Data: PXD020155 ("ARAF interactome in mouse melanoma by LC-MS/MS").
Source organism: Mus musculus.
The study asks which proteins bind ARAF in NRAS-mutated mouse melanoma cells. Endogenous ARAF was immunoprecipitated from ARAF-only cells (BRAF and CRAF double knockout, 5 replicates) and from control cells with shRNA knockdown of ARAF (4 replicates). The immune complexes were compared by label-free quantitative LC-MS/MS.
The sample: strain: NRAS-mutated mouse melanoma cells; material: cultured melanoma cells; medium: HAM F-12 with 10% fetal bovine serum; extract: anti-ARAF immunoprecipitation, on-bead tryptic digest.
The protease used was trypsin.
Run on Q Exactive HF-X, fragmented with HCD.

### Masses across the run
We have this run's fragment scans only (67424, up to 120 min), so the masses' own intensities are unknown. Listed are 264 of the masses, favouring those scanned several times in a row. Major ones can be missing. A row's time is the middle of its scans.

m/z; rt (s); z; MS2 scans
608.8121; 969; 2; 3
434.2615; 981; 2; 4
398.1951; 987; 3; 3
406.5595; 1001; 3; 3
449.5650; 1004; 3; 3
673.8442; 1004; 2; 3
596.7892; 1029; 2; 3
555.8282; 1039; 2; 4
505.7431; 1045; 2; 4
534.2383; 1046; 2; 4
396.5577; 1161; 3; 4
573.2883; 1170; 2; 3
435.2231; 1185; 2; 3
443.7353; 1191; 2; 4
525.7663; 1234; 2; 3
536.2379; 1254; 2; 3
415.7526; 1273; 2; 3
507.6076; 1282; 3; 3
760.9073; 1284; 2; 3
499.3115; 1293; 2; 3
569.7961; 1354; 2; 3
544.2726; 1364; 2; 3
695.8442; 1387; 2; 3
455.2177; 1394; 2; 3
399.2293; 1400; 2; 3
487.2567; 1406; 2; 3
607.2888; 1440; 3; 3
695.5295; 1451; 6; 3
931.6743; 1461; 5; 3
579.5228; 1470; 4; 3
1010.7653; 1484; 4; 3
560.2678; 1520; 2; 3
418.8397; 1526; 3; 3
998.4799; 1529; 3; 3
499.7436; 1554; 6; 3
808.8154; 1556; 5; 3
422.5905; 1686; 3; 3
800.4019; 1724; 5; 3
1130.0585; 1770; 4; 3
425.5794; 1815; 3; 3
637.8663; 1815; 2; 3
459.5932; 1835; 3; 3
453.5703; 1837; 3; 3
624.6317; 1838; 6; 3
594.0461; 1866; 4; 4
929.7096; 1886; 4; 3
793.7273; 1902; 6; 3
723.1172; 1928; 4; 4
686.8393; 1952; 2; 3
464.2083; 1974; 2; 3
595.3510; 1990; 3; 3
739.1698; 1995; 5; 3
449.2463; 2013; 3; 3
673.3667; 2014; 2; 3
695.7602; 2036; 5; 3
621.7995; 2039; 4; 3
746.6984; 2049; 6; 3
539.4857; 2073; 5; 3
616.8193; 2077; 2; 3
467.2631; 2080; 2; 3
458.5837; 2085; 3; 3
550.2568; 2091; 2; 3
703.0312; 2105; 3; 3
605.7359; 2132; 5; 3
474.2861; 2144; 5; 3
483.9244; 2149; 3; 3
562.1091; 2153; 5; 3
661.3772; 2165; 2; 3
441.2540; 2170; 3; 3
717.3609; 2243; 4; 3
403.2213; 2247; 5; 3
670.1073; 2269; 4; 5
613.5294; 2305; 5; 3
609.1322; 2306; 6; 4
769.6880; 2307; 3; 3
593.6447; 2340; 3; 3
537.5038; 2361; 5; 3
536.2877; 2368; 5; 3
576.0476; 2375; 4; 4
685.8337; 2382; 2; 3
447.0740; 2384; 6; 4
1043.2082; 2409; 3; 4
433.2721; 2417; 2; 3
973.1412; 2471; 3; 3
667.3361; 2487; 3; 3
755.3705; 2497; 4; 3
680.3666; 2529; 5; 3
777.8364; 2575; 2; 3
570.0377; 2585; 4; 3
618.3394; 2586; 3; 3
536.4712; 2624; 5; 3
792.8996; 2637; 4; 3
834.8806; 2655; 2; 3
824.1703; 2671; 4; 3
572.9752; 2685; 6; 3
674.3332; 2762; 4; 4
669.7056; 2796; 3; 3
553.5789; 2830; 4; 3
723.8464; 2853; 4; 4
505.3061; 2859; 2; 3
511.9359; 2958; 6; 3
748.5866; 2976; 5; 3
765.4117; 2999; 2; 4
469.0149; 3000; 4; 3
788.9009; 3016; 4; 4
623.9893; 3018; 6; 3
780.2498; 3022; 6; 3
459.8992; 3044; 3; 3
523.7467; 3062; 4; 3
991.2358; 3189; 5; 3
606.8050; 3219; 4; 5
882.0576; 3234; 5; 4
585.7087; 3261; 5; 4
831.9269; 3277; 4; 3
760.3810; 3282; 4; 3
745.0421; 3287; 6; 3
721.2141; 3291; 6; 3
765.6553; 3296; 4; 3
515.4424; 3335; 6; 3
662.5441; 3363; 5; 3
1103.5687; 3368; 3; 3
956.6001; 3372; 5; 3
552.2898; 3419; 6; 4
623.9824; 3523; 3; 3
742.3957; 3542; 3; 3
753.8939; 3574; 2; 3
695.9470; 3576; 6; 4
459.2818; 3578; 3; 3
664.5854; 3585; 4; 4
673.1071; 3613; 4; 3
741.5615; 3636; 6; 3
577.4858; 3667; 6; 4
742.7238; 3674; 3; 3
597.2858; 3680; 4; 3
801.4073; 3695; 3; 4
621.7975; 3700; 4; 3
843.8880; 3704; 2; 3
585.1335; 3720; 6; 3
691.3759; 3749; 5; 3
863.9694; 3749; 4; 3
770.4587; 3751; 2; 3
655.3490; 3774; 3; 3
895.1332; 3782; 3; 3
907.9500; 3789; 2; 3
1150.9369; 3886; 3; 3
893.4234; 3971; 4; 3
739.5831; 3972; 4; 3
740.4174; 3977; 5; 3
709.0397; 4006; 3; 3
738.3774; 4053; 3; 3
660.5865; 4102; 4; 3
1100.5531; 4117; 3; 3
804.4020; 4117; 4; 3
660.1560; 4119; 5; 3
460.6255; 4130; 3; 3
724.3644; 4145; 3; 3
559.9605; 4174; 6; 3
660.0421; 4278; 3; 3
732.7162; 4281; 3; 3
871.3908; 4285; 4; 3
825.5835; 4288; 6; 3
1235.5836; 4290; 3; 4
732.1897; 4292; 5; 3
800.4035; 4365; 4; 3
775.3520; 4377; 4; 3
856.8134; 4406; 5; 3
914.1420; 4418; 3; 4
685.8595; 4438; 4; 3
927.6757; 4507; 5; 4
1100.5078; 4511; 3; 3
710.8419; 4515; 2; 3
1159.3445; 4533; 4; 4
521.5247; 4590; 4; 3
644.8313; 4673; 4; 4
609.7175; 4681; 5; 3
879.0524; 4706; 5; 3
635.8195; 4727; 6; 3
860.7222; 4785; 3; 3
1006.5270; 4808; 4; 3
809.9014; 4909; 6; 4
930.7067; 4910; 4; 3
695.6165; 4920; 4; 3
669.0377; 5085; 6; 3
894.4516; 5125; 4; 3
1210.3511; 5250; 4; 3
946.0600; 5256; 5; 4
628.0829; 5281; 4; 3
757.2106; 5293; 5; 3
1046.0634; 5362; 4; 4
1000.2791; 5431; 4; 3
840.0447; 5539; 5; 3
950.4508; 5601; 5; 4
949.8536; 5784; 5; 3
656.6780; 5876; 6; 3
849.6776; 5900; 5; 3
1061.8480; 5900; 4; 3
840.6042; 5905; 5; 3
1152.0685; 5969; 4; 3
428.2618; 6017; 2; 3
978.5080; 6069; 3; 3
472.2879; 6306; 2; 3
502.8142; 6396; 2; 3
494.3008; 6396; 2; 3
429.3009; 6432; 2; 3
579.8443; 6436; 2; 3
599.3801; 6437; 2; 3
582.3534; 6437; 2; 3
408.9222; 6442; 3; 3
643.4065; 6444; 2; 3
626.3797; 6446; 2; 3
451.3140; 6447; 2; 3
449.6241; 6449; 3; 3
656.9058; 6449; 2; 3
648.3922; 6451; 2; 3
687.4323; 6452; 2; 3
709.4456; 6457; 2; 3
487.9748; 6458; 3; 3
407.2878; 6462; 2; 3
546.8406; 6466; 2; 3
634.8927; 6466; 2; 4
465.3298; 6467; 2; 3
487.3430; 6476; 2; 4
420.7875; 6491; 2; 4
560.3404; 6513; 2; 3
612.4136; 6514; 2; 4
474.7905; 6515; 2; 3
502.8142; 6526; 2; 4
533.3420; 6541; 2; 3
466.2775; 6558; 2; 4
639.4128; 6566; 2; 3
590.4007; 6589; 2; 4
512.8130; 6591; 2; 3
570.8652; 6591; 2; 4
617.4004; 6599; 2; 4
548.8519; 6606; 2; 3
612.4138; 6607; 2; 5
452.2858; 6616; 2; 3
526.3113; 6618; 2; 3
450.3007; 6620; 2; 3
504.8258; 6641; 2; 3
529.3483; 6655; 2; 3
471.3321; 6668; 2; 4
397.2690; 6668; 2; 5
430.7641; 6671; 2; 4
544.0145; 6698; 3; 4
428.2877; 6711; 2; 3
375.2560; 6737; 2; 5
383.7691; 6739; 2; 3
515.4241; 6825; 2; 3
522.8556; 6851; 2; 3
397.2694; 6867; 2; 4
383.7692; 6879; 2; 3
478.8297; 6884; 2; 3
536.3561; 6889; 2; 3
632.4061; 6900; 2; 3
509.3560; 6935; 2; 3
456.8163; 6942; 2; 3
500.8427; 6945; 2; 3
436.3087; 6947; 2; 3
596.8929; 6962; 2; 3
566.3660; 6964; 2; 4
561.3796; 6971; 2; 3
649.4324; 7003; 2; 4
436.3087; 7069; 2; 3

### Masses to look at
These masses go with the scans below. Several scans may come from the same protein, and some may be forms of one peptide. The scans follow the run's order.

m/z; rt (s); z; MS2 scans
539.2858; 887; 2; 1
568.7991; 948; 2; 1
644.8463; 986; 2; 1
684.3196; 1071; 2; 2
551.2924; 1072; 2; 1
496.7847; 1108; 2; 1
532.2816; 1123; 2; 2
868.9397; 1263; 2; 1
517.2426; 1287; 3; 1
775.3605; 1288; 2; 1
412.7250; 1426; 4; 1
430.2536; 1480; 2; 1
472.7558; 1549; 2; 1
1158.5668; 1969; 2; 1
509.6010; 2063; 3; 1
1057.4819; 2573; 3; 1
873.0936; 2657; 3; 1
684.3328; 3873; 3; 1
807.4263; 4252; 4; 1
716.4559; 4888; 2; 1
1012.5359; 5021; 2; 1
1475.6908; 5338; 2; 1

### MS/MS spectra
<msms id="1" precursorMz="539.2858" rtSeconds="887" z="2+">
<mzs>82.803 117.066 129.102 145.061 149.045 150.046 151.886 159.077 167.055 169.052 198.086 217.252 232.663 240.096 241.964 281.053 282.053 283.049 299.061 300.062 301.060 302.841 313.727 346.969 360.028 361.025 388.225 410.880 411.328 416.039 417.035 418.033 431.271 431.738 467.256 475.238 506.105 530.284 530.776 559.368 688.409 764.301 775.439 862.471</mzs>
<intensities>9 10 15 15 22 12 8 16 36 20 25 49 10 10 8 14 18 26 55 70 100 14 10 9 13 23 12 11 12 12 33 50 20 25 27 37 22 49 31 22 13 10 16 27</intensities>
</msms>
Fragment ions: 117.066 is a2, 129.102 is y1-H2O, 145.061 is b2, 198.086 is b3-H2O, 388.225 is y7 2+, 431.271 is y4, 431.738 is y8 2+, 467.256 is y9 2+, 530.284 is p-H2O 2+, 530.776 is p-NH3 2+, 559.368 is y5, 688.409 is y6, 775.439 is y7, 862.471 is y8
Proposed peptide: GSASSEKGRAK
ID confidence: 0.99

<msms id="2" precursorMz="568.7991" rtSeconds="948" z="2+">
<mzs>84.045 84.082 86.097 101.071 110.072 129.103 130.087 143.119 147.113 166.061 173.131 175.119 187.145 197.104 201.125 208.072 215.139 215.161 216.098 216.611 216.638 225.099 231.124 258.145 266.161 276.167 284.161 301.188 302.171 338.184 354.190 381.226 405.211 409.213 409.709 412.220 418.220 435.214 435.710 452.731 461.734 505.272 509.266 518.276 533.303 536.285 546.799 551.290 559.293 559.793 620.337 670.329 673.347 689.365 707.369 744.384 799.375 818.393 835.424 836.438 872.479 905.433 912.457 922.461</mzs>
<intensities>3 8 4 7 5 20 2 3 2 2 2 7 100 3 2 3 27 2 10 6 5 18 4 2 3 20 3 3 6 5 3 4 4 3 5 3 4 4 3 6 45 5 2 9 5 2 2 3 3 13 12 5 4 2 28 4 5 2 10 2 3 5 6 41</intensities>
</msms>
Fragment ions: 84.045 is imm(E-H2O), 84.082 is imm(K-NH3), 86.097 is imm(L/I), 101.071 is imm(Q), 173.131 is int LS-CO, 175.119 is y1, 187.145 is a2, 201.125 is int LS, 215.139 is b2, 216.098 is int SQ, 258.145 is int KE, 276.167 is y2, 284.161 is b3-H2O, 302.171 is b3, 354.190 is y6 2+, 405.211 is y3, 409.213 is y7-H2O 2+, 409.709 is y7-NH3 2+, 412.220 is b4-H2O, 418.220 is y7 2+, 452.731 is y8-H2O 2+, 461.734 is y8 2+, 509.266 is y9-H2O 2+, 518.276 is y9 2+, 533.303 is y4, 559.793 is p-H2O 2+, 620.337 is y5, 689.365 is y6-H2O, 707.369 is y6, 835.424 is y7, 905.433 is y8-NH3, 922.461 is y8
Proposed peptide: TLSQSSKETR
ID confidence: 0.99

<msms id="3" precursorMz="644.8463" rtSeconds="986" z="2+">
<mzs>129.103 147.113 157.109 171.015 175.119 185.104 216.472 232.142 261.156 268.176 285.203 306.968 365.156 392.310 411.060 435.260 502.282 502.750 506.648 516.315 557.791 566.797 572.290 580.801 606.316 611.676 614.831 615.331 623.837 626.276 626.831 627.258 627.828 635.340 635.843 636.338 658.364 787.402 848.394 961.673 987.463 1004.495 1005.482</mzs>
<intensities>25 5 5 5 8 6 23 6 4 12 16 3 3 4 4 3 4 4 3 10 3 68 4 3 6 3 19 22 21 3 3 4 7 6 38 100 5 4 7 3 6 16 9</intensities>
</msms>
Fragment ions: 157.109 is y1-H2O, 175.119 is y1, 232.142 is y2, 268.176 is b2-NH3, 285.203 is b2, 502.282 is y4, 502.750 is y8 2+, 557.791 is b9 2+, 572.290 is y9-NH3 2+, 580.801 is y9 2+, 635.843 is p-H2O 2+, 636.338 is p-NH3 2+, 658.364 is b5, 787.402 is b6, 987.463 is y8-NH3, 1004.495 is y8
Proposed peptide: KRPFEENRGR
ID confidence: 0.99

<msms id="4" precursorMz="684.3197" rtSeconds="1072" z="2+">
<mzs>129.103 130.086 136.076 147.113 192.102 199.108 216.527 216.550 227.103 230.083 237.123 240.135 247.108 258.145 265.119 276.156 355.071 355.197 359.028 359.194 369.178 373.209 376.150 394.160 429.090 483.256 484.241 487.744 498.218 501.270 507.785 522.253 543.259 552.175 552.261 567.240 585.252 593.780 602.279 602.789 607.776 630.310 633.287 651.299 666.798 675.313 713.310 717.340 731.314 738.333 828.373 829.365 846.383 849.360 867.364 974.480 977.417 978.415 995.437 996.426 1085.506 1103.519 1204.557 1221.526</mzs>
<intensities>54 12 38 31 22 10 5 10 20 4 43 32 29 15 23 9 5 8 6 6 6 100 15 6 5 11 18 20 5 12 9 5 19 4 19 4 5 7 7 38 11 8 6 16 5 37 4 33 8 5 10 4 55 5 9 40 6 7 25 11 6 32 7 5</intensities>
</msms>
Fragment ions: 129.103 is y1-H2O, 130.086 is y1-NH3, 136.076 is imm(Y), 147.113 is y1, 199.108 is int PE-CO, 227.103 is int PE, 237.123 is a2, 247.108 is b2-H2O, 258.145 is y2-H2O, 265.119 is b2, 276.156 is y2, 355.197 is y3-H2O, 359.194 is int TEK, 373.209 is y3, 376.150 is b3-H2O, 394.160 is b3, 483.256 is y4-H2O, 484.241 is y4-NH3, 487.744 is y8 2+, 498.218 is b8 2+, 501.270 is y4, 522.253 is b4, 543.259 is y9-H2O 2+, 552.261 is y9 2+, 593.780 is y10-H2O 2+, 602.789 is y10 2+, 630.310 is y5, 633.287 is b5-H2O, 651.299 is b5, 675.313 is p-H2O 2+, 717.340 is y6, 738.333 is b6, 828.373 is y7-H2O, 829.365 is y7-NH3, 846.383 is y7, 849.360 is b7-H2O, 867.364 is b7, 974.480 is y8, 977.417 is b8-H2O, 978.415 is b8-NH3, 995.437 is b8, 1085.506 is y9-H2O, 1103.519 is y9, 1204.557 is y10, 1221.526 is b10
Proposed peptide: YTEKESEQPEK
ID confidence: 0.99

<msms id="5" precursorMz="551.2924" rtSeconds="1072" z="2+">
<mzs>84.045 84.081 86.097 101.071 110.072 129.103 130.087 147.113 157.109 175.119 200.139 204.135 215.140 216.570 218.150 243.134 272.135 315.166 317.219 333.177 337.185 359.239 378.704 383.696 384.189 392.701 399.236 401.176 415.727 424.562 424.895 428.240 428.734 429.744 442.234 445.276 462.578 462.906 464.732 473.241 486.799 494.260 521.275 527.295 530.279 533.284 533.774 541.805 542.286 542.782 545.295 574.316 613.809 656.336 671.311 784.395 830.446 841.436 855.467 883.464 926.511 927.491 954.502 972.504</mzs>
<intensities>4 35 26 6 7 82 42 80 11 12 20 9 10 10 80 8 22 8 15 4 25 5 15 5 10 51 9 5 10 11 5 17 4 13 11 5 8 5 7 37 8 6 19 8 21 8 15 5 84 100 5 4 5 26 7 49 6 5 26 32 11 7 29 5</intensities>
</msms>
Fragment ions: 84.045 is imm(E-H2O), 86.097 is imm(L/I), 157.109 is y1-H2O, 175.119 is y1, 272.135 is b2, 359.239 is y3, 401.176 is b3, 415.727 is y7 2+, 464.732 is y8-NH3 2+, 473.241 is y8 2+, 527.295 is y5-H2O, 542.286 is p-H2O 2+, 542.782 is p-NH3 2+, 830.446 is y7
Proposed peptide: RDERGELAR
ID confidence: 0.98
Probable second peptide in the scan: IERQEQVAK [z=2] - 147.113 is y1, 218.150 is y2, 243.134 is b2, 317.219 is y3, 399.236 is b3, 445.276 is y4, 574.316 is y5, 656.336 is b5, 784.395 is b6, 883.464 is b7, 954.502 is b8

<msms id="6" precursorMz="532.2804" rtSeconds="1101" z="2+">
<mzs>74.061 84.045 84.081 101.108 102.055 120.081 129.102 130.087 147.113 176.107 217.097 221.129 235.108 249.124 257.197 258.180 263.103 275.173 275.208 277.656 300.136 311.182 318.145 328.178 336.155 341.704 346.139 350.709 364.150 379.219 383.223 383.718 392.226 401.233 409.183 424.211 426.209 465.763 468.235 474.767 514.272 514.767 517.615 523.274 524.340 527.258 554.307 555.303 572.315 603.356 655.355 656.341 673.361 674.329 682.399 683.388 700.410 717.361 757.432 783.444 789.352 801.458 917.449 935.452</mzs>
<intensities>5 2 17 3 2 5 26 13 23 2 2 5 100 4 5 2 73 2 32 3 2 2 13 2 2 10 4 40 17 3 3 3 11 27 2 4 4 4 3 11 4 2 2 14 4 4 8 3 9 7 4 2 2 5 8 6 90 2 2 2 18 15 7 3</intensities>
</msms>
Fragment ions: 74.061 is imm(T), 84.081 is imm(K-NH3), 101.108 is imm(K), 120.081 is imm(F), 129.102 is y1-H2O, 130.087 is y1-NH3, 147.113 is y1, 221.129 is int FT-CO, 235.108 is a2, 249.124 is int FT, 257.197 is y2-H2O, 258.180 is y2-NH3, 263.103 is b2, 275.208 is y2, 311.182 is int PGR, 336.155 is a3, 341.704 is y6-H2O 2+, 346.139 is b3-H2O, 350.709 is y6 2+, 364.150 is b3, 392.226 is y7-H2O 2+, 401.233 is y7 2+, 426.209 is int PGRD, 465.763 is y8-H2O 2+, 474.767 is y8 2+, 523.274 is p-H2O 2+, 554.307 is int PGRDK, 603.356 is y5, 674.329 is b6, 682.399 is y6-H2O, 683.388 is y6-NH3, 700.410 is y6, 783.444 is y7-H2O, 789.352 is b7, 801.458 is y7, 917.449 is b8
Proposed peptide: DFTPGRDKK
ID confidence: 0.99

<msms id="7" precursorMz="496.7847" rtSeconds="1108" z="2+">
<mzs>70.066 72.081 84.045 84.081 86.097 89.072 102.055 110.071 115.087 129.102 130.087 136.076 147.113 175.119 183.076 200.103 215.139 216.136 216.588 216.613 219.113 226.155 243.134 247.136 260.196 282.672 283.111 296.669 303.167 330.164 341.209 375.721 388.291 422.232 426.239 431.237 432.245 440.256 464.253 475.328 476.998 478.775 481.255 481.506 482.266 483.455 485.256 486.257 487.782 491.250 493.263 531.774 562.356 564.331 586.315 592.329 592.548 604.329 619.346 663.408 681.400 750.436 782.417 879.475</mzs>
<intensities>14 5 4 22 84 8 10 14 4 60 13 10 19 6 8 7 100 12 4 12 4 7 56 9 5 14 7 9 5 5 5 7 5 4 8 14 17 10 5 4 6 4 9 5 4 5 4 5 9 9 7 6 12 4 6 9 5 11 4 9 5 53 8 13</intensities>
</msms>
Fragment ions: 84.045 is imm(E-H2O), 84.081 is imm(K-NH3), 86.097 is imm(L/I), 102.055 is imm(E), 129.102 is y1-H2O, 130.087 is y1-NH3, 147.113 is y1, 215.139 is a2, 216.136 is int SK, 243.134 is b2, 260.196 is y2, 303.167 is int SSK, 330.164 is b3, 375.721 is y7 2+, 388.291 is y3, 431.237 is y8-H2O 2+, 475.328 is y4, 487.782 is p-H2O 2+, 562.356 is y5, 663.408 is y6, 750.436 is y7, 879.475 is y8
Proposed peptide: LESTSSKIK
ID confidence: 0.99

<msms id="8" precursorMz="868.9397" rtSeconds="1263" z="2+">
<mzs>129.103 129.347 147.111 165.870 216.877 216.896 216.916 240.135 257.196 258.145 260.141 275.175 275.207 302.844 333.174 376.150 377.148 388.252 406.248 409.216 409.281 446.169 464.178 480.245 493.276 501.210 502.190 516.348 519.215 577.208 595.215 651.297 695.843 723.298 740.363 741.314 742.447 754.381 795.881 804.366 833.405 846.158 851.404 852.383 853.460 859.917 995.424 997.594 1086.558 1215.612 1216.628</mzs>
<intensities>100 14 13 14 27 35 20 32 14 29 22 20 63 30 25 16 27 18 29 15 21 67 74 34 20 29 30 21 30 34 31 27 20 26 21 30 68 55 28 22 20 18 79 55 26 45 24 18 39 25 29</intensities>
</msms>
Against scan 4, the neutral mass is about 369.24 Da heavier. The peaks in common include scan 4's b5, b8 and y1. Shifted by that mass: scan 4's y3 to 742.447 (y6 here), y6 to 1086.558 (y9 here), y7 to 1215.612 (y10 here).
Fragment ions: 129.103 is y1-H2O, 147.111 is y1, 258.145 is y2-NH3, 275.175 is y2, 376.150 is b3-H2O, 388.252 is y3, 516.348 is y4, 651.297 is b5, 742.447 is y6, 795.881 is b13 2+, 853.460 is y7-NH3, 859.917 is p-H2O 2+, 995.424 is b8, 1086.558 is y9, 1215.612 is y10
Proposed peptide: YTEKESEQPEKLQK
ID confidence: 0.99

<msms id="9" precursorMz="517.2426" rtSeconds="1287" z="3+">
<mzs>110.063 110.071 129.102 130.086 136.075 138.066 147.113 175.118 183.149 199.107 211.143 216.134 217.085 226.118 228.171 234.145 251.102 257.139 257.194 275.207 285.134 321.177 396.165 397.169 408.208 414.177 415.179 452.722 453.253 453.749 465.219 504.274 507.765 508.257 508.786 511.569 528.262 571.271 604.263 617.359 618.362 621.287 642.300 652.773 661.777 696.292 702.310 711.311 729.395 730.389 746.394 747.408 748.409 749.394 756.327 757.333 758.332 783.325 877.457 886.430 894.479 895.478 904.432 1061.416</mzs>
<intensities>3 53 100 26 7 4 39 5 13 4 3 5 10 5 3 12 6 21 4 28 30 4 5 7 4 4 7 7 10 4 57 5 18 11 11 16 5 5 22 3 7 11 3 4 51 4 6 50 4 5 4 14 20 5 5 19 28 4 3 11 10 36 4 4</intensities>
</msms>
Fragment ions: 129.102 is y1-H2O, 130.086 is y1-NH3, 136.075 is imm(Y), 147.113 is y1, 211.143 is b2-NH3, 216.134 is y2-H2O, 228.171 is b2, 234.145 is y2, 321.177 is y3, 408.208 is y4, 465.219 is y8 2+, 511.569 is p-NH3 3+, 571.271 is y5, 604.263 is y10 2+, 621.287 is b5, 652.773 is y11-H2O 2+, 661.777 is y11 2+, 702.310 is b12 2+, 711.311 is y12 2+
Proposed peptide: KVDYDSRDYSSSK
ID confidence: 0.99
Probable second peptide in the scan: HFELGGDKK [z=2] - 275.207 is y2, 285.134 is b2, 414.177 is b3, 504.274 is y5, 617.359 is y6, 756.327 is b7

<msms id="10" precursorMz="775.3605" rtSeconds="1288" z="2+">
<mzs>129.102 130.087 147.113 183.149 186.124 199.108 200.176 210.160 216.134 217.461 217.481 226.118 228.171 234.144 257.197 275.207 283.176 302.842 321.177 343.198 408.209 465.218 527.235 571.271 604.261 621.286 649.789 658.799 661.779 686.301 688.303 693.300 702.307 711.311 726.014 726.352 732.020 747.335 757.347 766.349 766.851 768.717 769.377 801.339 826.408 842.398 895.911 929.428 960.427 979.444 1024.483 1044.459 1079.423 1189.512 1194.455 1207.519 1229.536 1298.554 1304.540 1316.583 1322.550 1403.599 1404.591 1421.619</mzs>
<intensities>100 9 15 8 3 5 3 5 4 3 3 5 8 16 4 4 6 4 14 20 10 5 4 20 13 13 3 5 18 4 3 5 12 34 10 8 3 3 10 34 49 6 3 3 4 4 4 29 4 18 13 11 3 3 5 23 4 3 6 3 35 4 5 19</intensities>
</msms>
The same neutral mass as scan 9, in a different charge state and at about the same time. Recurring here: scan 9's y2, y3, y4, y5, y8 2+, y10 2+, y11 2+ and y12 2+.
Fragment ions: 129.102 is y1-H2O, 130.087 is y1-NH3, 147.113 is y1, 200.176 is a2, 210.160 is b2-H2O, 216.134 is y2-H2O, 228.171 is b2, 234.144 is y2, 321.177 is y3, 343.198 is b3, 408.209 is y4, 465.218 is y8 2+, 571.271 is y5, 604.261 is y10 2+, 621.286 is b5, 649.789 is b11-H2O 2+, 658.799 is b11 2+, 661.779 is y11 2+, 686.301 is y6, 693.300 is b12-H2O 2+, 702.307 is b12 2+, 711.311 is y12 2+, 766.349 is p-H2O 2+, 766.851 is p-NH3 2+, 842.398 is y7, 929.428 is y8, 979.444 is b8, 1044.459 is y9, 1189.512 is y10-H2O, 1207.519 is y10, 1229.536 is b10, 1298.554 is b11-H2O, 1304.540 is y11-H2O, 1316.583 is b11, 1322.550 is y11, 1403.599 is b12, 1404.591 is y12-NH3, 1421.619 is y12
Proposed peptide: KVDYDSRDYSSSK
ID confidence: 0.99

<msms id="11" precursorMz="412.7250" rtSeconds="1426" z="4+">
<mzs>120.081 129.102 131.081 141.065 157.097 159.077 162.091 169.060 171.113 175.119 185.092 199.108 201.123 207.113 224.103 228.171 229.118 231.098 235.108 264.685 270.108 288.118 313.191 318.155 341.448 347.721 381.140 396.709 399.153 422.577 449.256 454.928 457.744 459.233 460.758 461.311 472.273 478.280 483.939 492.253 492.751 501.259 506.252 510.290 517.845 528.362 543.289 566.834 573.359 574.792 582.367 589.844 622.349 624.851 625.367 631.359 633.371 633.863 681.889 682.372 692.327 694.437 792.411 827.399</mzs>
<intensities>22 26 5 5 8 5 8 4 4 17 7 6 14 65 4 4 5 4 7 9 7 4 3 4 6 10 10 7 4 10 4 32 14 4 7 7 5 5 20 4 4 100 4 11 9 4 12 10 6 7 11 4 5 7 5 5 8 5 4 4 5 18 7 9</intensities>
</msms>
Fragment ions: 129.102 is y1-H2O, 131.081 is int GT-CO, 141.065 is int GT-H2O, 159.077 is int GT, 201.123 is a2, 228.171 is int VK, 229.118 is b2, 231.098 is int TE, 264.685 is y4 2+, 270.108 is int EGT-H2O, 288.118 is int EGT, 347.721 is y6-H3PO4 2+, 396.709 is y6 2+, 454.928 is y11 3+, 460.758 is y7 2+, 461.311 is y8-H3PO4 2+, 501.259 is b13 3+, 510.290 is y8 2+, 517.845 is y9-H3PO4 2+, 528.362 is y4, 566.834 is y9 2+, 582.367 is y10-H3PO4 2+, 622.349 is y10-H2O 2+, 631.359 is y10 2+, 681.889 is y11 2+, 694.437 is y6-H3PO4, 792.411 is y6
Proposed peptide: VEGTEIVKPS[+79.9663]PKRK
ID confidence: 0.95

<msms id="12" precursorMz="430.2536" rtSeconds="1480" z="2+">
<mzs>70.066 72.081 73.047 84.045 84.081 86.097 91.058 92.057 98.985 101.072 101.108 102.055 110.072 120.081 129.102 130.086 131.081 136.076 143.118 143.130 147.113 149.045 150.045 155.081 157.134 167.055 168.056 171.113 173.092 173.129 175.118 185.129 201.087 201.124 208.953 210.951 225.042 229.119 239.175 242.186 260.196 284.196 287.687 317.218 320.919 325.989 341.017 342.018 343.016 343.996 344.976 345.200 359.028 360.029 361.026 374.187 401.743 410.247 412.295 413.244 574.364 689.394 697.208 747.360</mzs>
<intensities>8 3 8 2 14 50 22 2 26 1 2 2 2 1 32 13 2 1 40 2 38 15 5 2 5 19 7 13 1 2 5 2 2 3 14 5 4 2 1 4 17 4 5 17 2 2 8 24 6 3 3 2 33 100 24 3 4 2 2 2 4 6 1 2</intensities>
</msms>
Fragment ions: 84.081 is imm(K-NH3), 86.097 is imm(L/I), 101.108 is imm(K), 129.102 is y1-H2O, 130.086 is y1-NH3, 143.118 is a2, 147.113 is y1, 171.113 is b2, 242.186 is y2-H2O, 260.196 is y2, 287.687 is y5 2+, 317.218 is y3, 345.200 is y6 2+, 401.743 is y7 2+, 574.364 is y5, 689.394 is y6
Proposed peptide: GLDTRGLK
ID confidence: 0.98

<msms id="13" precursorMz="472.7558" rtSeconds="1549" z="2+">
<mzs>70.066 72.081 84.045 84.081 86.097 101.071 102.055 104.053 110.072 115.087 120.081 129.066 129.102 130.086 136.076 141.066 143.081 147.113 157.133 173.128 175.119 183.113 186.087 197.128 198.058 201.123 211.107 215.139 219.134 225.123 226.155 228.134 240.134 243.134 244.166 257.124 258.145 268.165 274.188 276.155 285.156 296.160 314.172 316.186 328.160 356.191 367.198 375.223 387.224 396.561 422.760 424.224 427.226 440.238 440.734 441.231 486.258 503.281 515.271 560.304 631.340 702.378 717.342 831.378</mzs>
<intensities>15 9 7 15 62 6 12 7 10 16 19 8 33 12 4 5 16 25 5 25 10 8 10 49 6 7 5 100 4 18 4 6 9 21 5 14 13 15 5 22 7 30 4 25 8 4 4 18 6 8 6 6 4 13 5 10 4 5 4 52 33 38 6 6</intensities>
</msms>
Fragment ions: 72.081 is imm(V), 84.045 is imm(E-H2O), 84.081 is imm(K-NH3), 86.097 is imm(L/I), 101.071 is imm(Q), 102.055 is a1, 115.087 is int AA-CO, 129.066 is int AG, 129.102 is y1-H2O, 130.086 is y1-NH3, 143.081 is int AA, 147.113 is y1, 186.087 is int GQ, 215.139 is a2, 225.123 is b2-H2O, 228.134 is int QV, 243.134 is b2, 257.124 is int AGQ, 258.145 is y2-H2O, 276.155 is y2, 285.156 is int GQV, 296.160 is b3-H2O, 314.172 is b3, 328.160 is int AAGQ, 356.191 is int AGQV, 367.198 is b4-H2O, 375.223 is y3, 486.258 is y4-NH3, 503.281 is y4, 560.304 is y5, 631.340 is y6, 702.378 is y7
Proposed peptide: ELAAGQVEK
ID confidence: 0.99

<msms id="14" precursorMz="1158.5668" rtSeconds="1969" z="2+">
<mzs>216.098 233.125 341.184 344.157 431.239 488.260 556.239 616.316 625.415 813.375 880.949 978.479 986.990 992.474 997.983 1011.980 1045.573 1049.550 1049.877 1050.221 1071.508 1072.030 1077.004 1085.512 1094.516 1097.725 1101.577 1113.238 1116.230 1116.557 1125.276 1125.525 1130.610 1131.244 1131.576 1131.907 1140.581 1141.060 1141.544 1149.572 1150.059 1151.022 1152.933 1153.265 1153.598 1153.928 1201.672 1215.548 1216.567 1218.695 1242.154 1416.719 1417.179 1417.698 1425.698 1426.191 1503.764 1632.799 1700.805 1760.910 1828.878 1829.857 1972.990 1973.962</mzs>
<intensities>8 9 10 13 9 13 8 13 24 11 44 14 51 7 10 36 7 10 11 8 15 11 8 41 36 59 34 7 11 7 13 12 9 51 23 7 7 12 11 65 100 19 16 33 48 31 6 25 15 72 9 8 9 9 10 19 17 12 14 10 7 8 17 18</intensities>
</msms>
Fragment ions: 216.098 is b3, 341.184 is int PDK, 344.157 is b4, 431.239 is y3, 488.260 is y4, 556.239 is b6, 616.316 is y5, 813.375 is b8, 880.949 is y15 2+, 978.479 is y17-NH3 2+, 986.990 is y17 2+, 1011.980 is b19 2+, 1077.004 is b20-NH3 2+, 1085.512 is b20 2+, 1101.577 is y9, 1149.572 is p-H2O 2+, 1150.059 is p-NH3 2+, 1215.548 is b12, 1416.719 is y12, 1503.764 is y13, 1632.799 is y14, 1700.805 is b16, 1760.910 is y15, 1828.878 is b17, 1972.990 is y17
Proposed peptide: SGAQPDKESTVDRLSEQGHFK
ID confidence: 0.99

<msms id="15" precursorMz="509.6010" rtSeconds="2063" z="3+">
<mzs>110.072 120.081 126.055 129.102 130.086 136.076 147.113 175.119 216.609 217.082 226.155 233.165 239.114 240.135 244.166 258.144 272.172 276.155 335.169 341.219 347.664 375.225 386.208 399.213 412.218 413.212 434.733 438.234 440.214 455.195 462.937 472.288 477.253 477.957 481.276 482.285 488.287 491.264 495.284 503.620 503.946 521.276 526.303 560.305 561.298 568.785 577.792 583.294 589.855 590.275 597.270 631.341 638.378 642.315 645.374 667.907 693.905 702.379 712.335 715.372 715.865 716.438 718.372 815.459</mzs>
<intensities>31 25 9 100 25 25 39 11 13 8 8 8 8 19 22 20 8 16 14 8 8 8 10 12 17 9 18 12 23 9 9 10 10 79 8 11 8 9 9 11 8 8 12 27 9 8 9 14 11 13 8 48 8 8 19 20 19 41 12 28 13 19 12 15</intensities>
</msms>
Compared with scan 13, this peptide measures about 582.28 Da heavier. Recurring here: that scan's y1, y2, y3, y5, y6 and y7.
Fragment ions: 129.102 is y1-H2O, 130.086 is y1-NH3, 147.113 is y1, 258.144 is y2-H2O, 276.155 is y2, 347.664 is b6-H2O 2+, 375.225 is y3, 413.212 is b7 2+, 440.214 is b8-NH3 2+, 455.195 is b4, 477.253 is y13 3+, 560.305 is y5, 583.294 is b5, 631.341 is y6, 702.379 is y7, 712.335 is b6, 715.372 is y13 2+, 815.459 is y8
Proposed peptide: PPMEKELAAGQVEK
ID confidence: 0.99

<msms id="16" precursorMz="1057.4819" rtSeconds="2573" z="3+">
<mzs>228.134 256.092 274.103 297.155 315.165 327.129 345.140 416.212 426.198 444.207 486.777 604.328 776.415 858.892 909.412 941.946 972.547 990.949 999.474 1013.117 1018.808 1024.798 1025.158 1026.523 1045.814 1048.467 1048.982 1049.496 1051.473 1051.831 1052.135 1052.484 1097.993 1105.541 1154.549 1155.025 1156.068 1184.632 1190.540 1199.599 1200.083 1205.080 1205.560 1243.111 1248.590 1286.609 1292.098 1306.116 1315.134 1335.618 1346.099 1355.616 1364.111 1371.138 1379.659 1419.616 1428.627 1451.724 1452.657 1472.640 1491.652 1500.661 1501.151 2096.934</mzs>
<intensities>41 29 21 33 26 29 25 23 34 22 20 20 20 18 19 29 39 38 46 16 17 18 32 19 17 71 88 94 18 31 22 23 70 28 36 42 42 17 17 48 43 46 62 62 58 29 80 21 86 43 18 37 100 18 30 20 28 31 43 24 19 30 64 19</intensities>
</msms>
Fragment ions: 228.134 is b3, 256.092 is int GSE-H2O, 274.103 is int GSE, 297.155 is b4-H2O, 315.165 is b4, 345.140 is int AGSE, 416.212 is a5, 426.198 is b5-H2O, 444.207 is b5, 486.777 is y8 2+, 776.415 is y6, 858.892 is y16 2+, 909.412 is y17 2+, 941.946 is y18-H3PO4 2+, 972.547 is y8, 990.949 is y18 2+, 999.474 is y19-H3PO4 2+, 1048.467 is y19 2+, 1051.473 is p-H2O 3+, 1097.993 is y20 2+, 1105.541 is y21-H3PO4 2+, 1154.549 is y21 2+, 1156.068 is y22-H3PO4 2+, 1190.540 is b13, 1199.599 is y23-H3PO4 2+, 1205.080 is y22 2+, 1243.111 is y24-H3PO4 2+, 1248.590 is y23 2+, 1286.609 is y25-H3PO4 2+, 1292.098 is y24 2+, 1315.134 is y26-H3PO4 2+, 1335.618 is y25 2+, 1355.616 is y26-NH3 2+, 1364.111 is y26 2+, 1379.659 is y27-H3PO4 2+, 1419.616 is y27-H2O 2+, 1428.627 is y27 2+, 1491.652 is y29-H2O 2+, 1500.661 is y29 2+, 1501.151 is y29 2+ isotope
Proposed peptide: VAGSEGSSSTLVDYTSTSSTGGS[+79.9663]PVRKSEEK
ID confidence: 0.55
Other candidates: VAGSEGSSSTLVDYTSTSS[+79.9663]TGGSPVRKSEEK (prob. 0.15); VAGSEGSSSTLVDYTSTS[+79.9663]STGGSPVRKSEEK (prob. 0.10); VAGSEGSSSTLVDYTS[+79.9663]TSSTGGSPVRKSEEK (prob. 0.10)
These differ only in where the modification sits.

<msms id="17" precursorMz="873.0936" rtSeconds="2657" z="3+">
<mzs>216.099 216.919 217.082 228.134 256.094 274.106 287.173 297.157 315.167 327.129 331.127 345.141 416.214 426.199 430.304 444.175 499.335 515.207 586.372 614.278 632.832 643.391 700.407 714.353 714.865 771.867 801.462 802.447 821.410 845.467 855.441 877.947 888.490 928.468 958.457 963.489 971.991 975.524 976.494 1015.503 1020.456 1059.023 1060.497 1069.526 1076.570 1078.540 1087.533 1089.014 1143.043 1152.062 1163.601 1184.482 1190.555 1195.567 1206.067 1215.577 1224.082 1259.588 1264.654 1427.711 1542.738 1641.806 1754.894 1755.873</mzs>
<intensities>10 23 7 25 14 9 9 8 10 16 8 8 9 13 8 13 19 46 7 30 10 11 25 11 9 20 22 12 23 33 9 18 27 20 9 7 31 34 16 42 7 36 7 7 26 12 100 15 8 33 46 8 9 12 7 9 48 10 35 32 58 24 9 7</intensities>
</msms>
Fragment ions: 216.099 is int AGS, 217.082 is int SE, 228.134 is b3, 256.094 is int GSE-H2O, 274.106 is int GSE, 287.173 is a4, 297.157 is b4-H2O, 315.167 is b4, 331.127 is int GSEG, 345.141 is int AGSE, 426.199 is b5-H2O, 499.335 is y4, 586.372 is y5, 632.832 is y13 2+, 643.391 is y6, 700.407 is y7, 714.353 is y14 2+, 771.867 is y15 2+, 801.462 is y8, 821.410 is y16 2+, 877.947 is y17 2+, 888.490 is y9, 928.468 is y18 2+, 958.457 is b11-H2O, 963.489 is y19-NH3 2+, 971.991 is y19 2+, 975.524 is y10, 1015.503 is y20 2+, 1059.023 is y21 2+, 1076.570 is y11, 1078.540 is y22-H2O 2+, 1087.533 is y22 2+, 1143.043 is y23-H2O 2+, 1152.062 is y23 2+, 1163.601 is y12, 1190.555 is b13, 1195.567 is y24 2+, 1215.577 is y25-NH3 2+, 1224.082 is y25 2+, 1259.588 is y26 2+, 1264.654 is y13, 1427.711 is y14, 1542.738 is y15, 1641.806 is y16, 1754.894 is y17
Proposed peptide: VAGSEGSSSTLVDYTSTSSTGGSPVRK
ID confidence: 0.99

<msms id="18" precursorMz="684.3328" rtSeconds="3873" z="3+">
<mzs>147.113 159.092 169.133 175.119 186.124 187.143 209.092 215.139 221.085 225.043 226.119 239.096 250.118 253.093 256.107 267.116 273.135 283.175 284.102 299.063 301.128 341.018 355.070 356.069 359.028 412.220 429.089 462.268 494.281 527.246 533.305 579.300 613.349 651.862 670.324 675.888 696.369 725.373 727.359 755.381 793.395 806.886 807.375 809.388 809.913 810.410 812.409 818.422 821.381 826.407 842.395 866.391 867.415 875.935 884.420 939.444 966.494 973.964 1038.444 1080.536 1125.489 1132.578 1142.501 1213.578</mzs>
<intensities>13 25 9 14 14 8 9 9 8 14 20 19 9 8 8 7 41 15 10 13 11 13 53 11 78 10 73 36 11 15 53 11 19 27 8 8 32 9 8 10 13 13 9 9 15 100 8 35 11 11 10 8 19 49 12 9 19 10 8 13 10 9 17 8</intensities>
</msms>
Fragment ions: 159.092 is imm(W), 175.119 is y1, 273.135 is a2, 284.102 is b2-NH3, 301.128 is b2, 462.268 is y4, 533.305 is y5, 696.369 is y6, 725.373 is y13 2+, 793.395 is y7-NH3, 809.913 is y14-NH3 2+, 810.410 is y7, 818.422 is y14 2+, 867.415 is y15-NH3 2+, 875.935 is y15 2+, 966.494 is y9, 1080.536 is y10, 1125.489 is b9-NH3, 1142.501 is b9
Proposed peptide: NWDWRNVNGVNYASVTR
ID confidence: 0.99

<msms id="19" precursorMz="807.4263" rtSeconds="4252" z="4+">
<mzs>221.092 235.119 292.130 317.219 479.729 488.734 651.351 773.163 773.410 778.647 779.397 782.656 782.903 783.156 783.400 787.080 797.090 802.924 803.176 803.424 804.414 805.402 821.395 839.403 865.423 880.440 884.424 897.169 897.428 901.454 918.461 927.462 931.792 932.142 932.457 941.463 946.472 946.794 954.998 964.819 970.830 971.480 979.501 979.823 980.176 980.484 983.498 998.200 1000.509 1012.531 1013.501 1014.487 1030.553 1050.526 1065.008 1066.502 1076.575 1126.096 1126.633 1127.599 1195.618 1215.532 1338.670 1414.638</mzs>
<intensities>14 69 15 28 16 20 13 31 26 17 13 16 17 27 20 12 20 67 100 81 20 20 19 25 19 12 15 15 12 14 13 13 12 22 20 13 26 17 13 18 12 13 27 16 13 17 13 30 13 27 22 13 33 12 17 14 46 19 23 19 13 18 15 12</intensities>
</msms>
Fragment ions: 235.119 is b2, 292.130 is int GSF, 317.219 is y3, 479.729 is b9-H2O 2+, 488.734 is b9 2+, 773.163 is y29 4+, 773.410 is y29 4+ isotope, 802.924 is p-H2O 4+, 803.176 is p-NH3 4+, 803.424 is p-NH3 4+ isotope, 821.395 is b8-H2O, 839.403 is b8, 970.830 is b27 3+, 998.200 is y28 3+, 1012.531 is y19 2+, 1030.553 is y29 3+, 1076.575 is y20 2+, 1126.096 is y21 2+
Proposed peptide: HPGSFDVVHVKDANGNSFATRLSNIFVIGK
ID confidence: 0.60

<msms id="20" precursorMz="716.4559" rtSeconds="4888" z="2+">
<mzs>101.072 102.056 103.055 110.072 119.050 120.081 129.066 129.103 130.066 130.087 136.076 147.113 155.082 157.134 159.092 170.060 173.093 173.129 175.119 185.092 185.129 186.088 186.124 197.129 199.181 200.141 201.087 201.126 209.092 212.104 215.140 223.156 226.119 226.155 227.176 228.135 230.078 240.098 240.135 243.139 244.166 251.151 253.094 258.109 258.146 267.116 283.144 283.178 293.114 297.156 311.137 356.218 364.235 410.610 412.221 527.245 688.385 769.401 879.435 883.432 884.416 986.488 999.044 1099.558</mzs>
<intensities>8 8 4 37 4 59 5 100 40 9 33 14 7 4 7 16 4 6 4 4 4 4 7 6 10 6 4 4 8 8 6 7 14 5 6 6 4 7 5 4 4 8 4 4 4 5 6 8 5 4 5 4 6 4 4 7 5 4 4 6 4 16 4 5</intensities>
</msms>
Fragment ions: none
Proposed peptide: no reliable match

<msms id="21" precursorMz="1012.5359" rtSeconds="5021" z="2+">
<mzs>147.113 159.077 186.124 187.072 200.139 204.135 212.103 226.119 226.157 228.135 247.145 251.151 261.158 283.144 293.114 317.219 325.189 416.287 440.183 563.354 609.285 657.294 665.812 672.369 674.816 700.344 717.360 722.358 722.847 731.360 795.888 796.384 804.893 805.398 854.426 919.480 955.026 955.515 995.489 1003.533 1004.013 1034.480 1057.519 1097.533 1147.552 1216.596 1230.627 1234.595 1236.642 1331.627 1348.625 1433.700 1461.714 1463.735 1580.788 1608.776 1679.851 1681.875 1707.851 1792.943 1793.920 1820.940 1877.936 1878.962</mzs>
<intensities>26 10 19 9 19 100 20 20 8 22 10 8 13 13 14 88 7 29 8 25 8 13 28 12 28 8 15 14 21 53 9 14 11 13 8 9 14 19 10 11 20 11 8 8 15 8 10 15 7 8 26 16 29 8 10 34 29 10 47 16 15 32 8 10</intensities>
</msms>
Fragment ions: 147.113 is y1, 159.077 is a2, 186.124 is y2-H2O, 187.072 is b2, 200.139 is int NI-CO, 204.135 is y2, 228.135 is int NI, 247.145 is int FV, 261.158 is int IF, 317.219 is y3, 416.287 is y4, 563.354 is y5, 609.285 is b12-NH3 2+, 665.812 is b13-H2O 2+, 674.816 is b13 2+, 722.358 is b14-H2O 2+, 722.847 is b14-NH3 2+, 731.360 is b14 2+, 795.888 is b15-H2O 2+, 796.384 is b15-NH3 2+, 804.893 is b15 2+, 805.398 is b15 2+ isotope, 854.426 is b16 2+, 955.026 is y18 2+, 1003.533 is p-H2O 2+, 1004.013 is p-NH3 2+, 1147.552 is b11, 1234.595 is b12, 1348.625 is b13, 1461.714 is b14, 1580.788 is a15, 1608.776 is b15, 1679.851 is a16, 1707.851 is b16, 1792.943 is a17, 1820.940 is b17, 1877.936 is b18
Proposed peptide: DANGNSFATRLSNIFVIGK
ID confidence: 0.99

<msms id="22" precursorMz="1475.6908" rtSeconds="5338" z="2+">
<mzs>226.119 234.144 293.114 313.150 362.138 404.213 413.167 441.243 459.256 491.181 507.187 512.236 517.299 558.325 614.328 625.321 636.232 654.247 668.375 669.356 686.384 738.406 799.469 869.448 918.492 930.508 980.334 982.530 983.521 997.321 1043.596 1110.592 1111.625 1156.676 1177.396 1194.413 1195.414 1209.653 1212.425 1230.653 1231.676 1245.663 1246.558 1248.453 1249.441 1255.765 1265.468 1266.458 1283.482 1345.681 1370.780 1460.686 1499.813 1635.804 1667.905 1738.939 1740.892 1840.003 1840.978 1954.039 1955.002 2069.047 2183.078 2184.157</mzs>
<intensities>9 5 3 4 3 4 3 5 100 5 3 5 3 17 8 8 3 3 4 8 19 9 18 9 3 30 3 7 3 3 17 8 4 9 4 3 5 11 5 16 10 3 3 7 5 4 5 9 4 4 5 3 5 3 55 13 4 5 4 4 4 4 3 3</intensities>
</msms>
Fragment ions: 226.119 is int PQ, 234.144 is y2, 293.114 is int EY, 313.150 is int PQS, 362.138 is b3, 413.167 is int PAED, 441.243 is y4-H2O, 459.256 is y4, 491.181 is b4, 507.187 is int YNND, 512.236 is int PAEDV, 558.325 is y5, 625.321 is int PAEDVI, 636.232 is b5-H2O, 654.247 is b5, 668.375 is y6-H2O, 669.356 is y6-NH3, 686.384 is y6, 799.469 is y7, 930.508 is y8, 980.334 is b8-NH3, 1043.596 is y9, 1156.676 is y10, 1195.414 is b10-NH3, 1265.468 is b11-H2O, 1266.458 is b11-NH3, 1283.482 is b11, 1370.780 is y12, 1499.813 is y13, 1667.905 is y15, 1738.939 is y16, 1840.003 is y17, 1954.039 is y18, 2069.047 is y19, 2183.078 is y20
Proposed peptide: TMEEYNNDNTAPAEDVIIMIQVPQSK
ID confidence: 0.99

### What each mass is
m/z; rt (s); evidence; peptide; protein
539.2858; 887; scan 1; GSASSEKGRAK; Rbbp6
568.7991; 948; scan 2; TLSQSSKETR; Rbbp6
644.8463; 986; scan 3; KRPFEENRGR; Hnrnpul1
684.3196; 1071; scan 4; YTEKESEQPEK; Rbbp6
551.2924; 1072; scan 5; RDERGELAR; Rbbp6
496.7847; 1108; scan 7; LESTSSKIK; Rbbp6
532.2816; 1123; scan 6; DFTPGRDKK; Rbbp6
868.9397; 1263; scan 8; YTEKESEQPEKLQK; Rbbp6
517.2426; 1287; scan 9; KVDYDSRDYSSSK; Rbbp6
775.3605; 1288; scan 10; KVDYDSRDYSSSK; Rbbp6
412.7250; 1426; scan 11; VEGTEIVKPS[+79.9663]PKRK; Rbbp6
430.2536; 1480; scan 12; GLDTRGLK; Hnrnpul1
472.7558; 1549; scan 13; ELAAGQVEK; Rbbp6
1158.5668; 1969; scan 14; SGAQPDKESTVDRLSEQGHFK; Rbbp6
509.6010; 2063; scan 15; PPMEKELAAGQVEK; Rbbp6
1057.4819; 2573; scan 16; VAGSEGSSSTLVDYTSTSSTGGS[+79.9663]PVRKSEEK (site uncertain); Rbbp6
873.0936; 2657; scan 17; VAGSEGSSSTLVDYTSTSSTGGSPVRK; Rbbp6
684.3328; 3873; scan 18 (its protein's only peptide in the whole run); NWDWRNVNGVNYASVTR; Ctsz (rests on one peptide)
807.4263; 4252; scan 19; HPGSFDVVHVKDANGNSFATRLSNIFVIGK (uncertain); Rps4x, if the peptide is right
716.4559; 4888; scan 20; unknown; -
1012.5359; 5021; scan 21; DANGNSFATRLSNIFVIGK; Rps4x
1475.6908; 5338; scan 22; TMEEYNNDNTAPAEDVIIMIQVPQSK; Rbbp6

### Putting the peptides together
- Scans 1, 2, 4, 5, 6, 7, 8, 9, 10, 11, 13, 14, 15, 16, 17 and 22: 15 peptides of E3 ubiquitin-protein ligase RBBP6 (Rbbp6, P97868). These scans cover residues 1170-1183, 1236-1244, 1256-1286, 1296-1321, 1363-1376, 1395-1405, 1422-1452, 1467-1487, 1489-1497 and 1596-1609 of its 1790 residues.
- Scans 3 and 12: 2 peptides of Heterogeneous nuclear ribonucleoprotein U-like protein 1 (Hnrnpul1, Q8VDM6). These scans cover residues 19-26 and 173-182 of its 859 residues.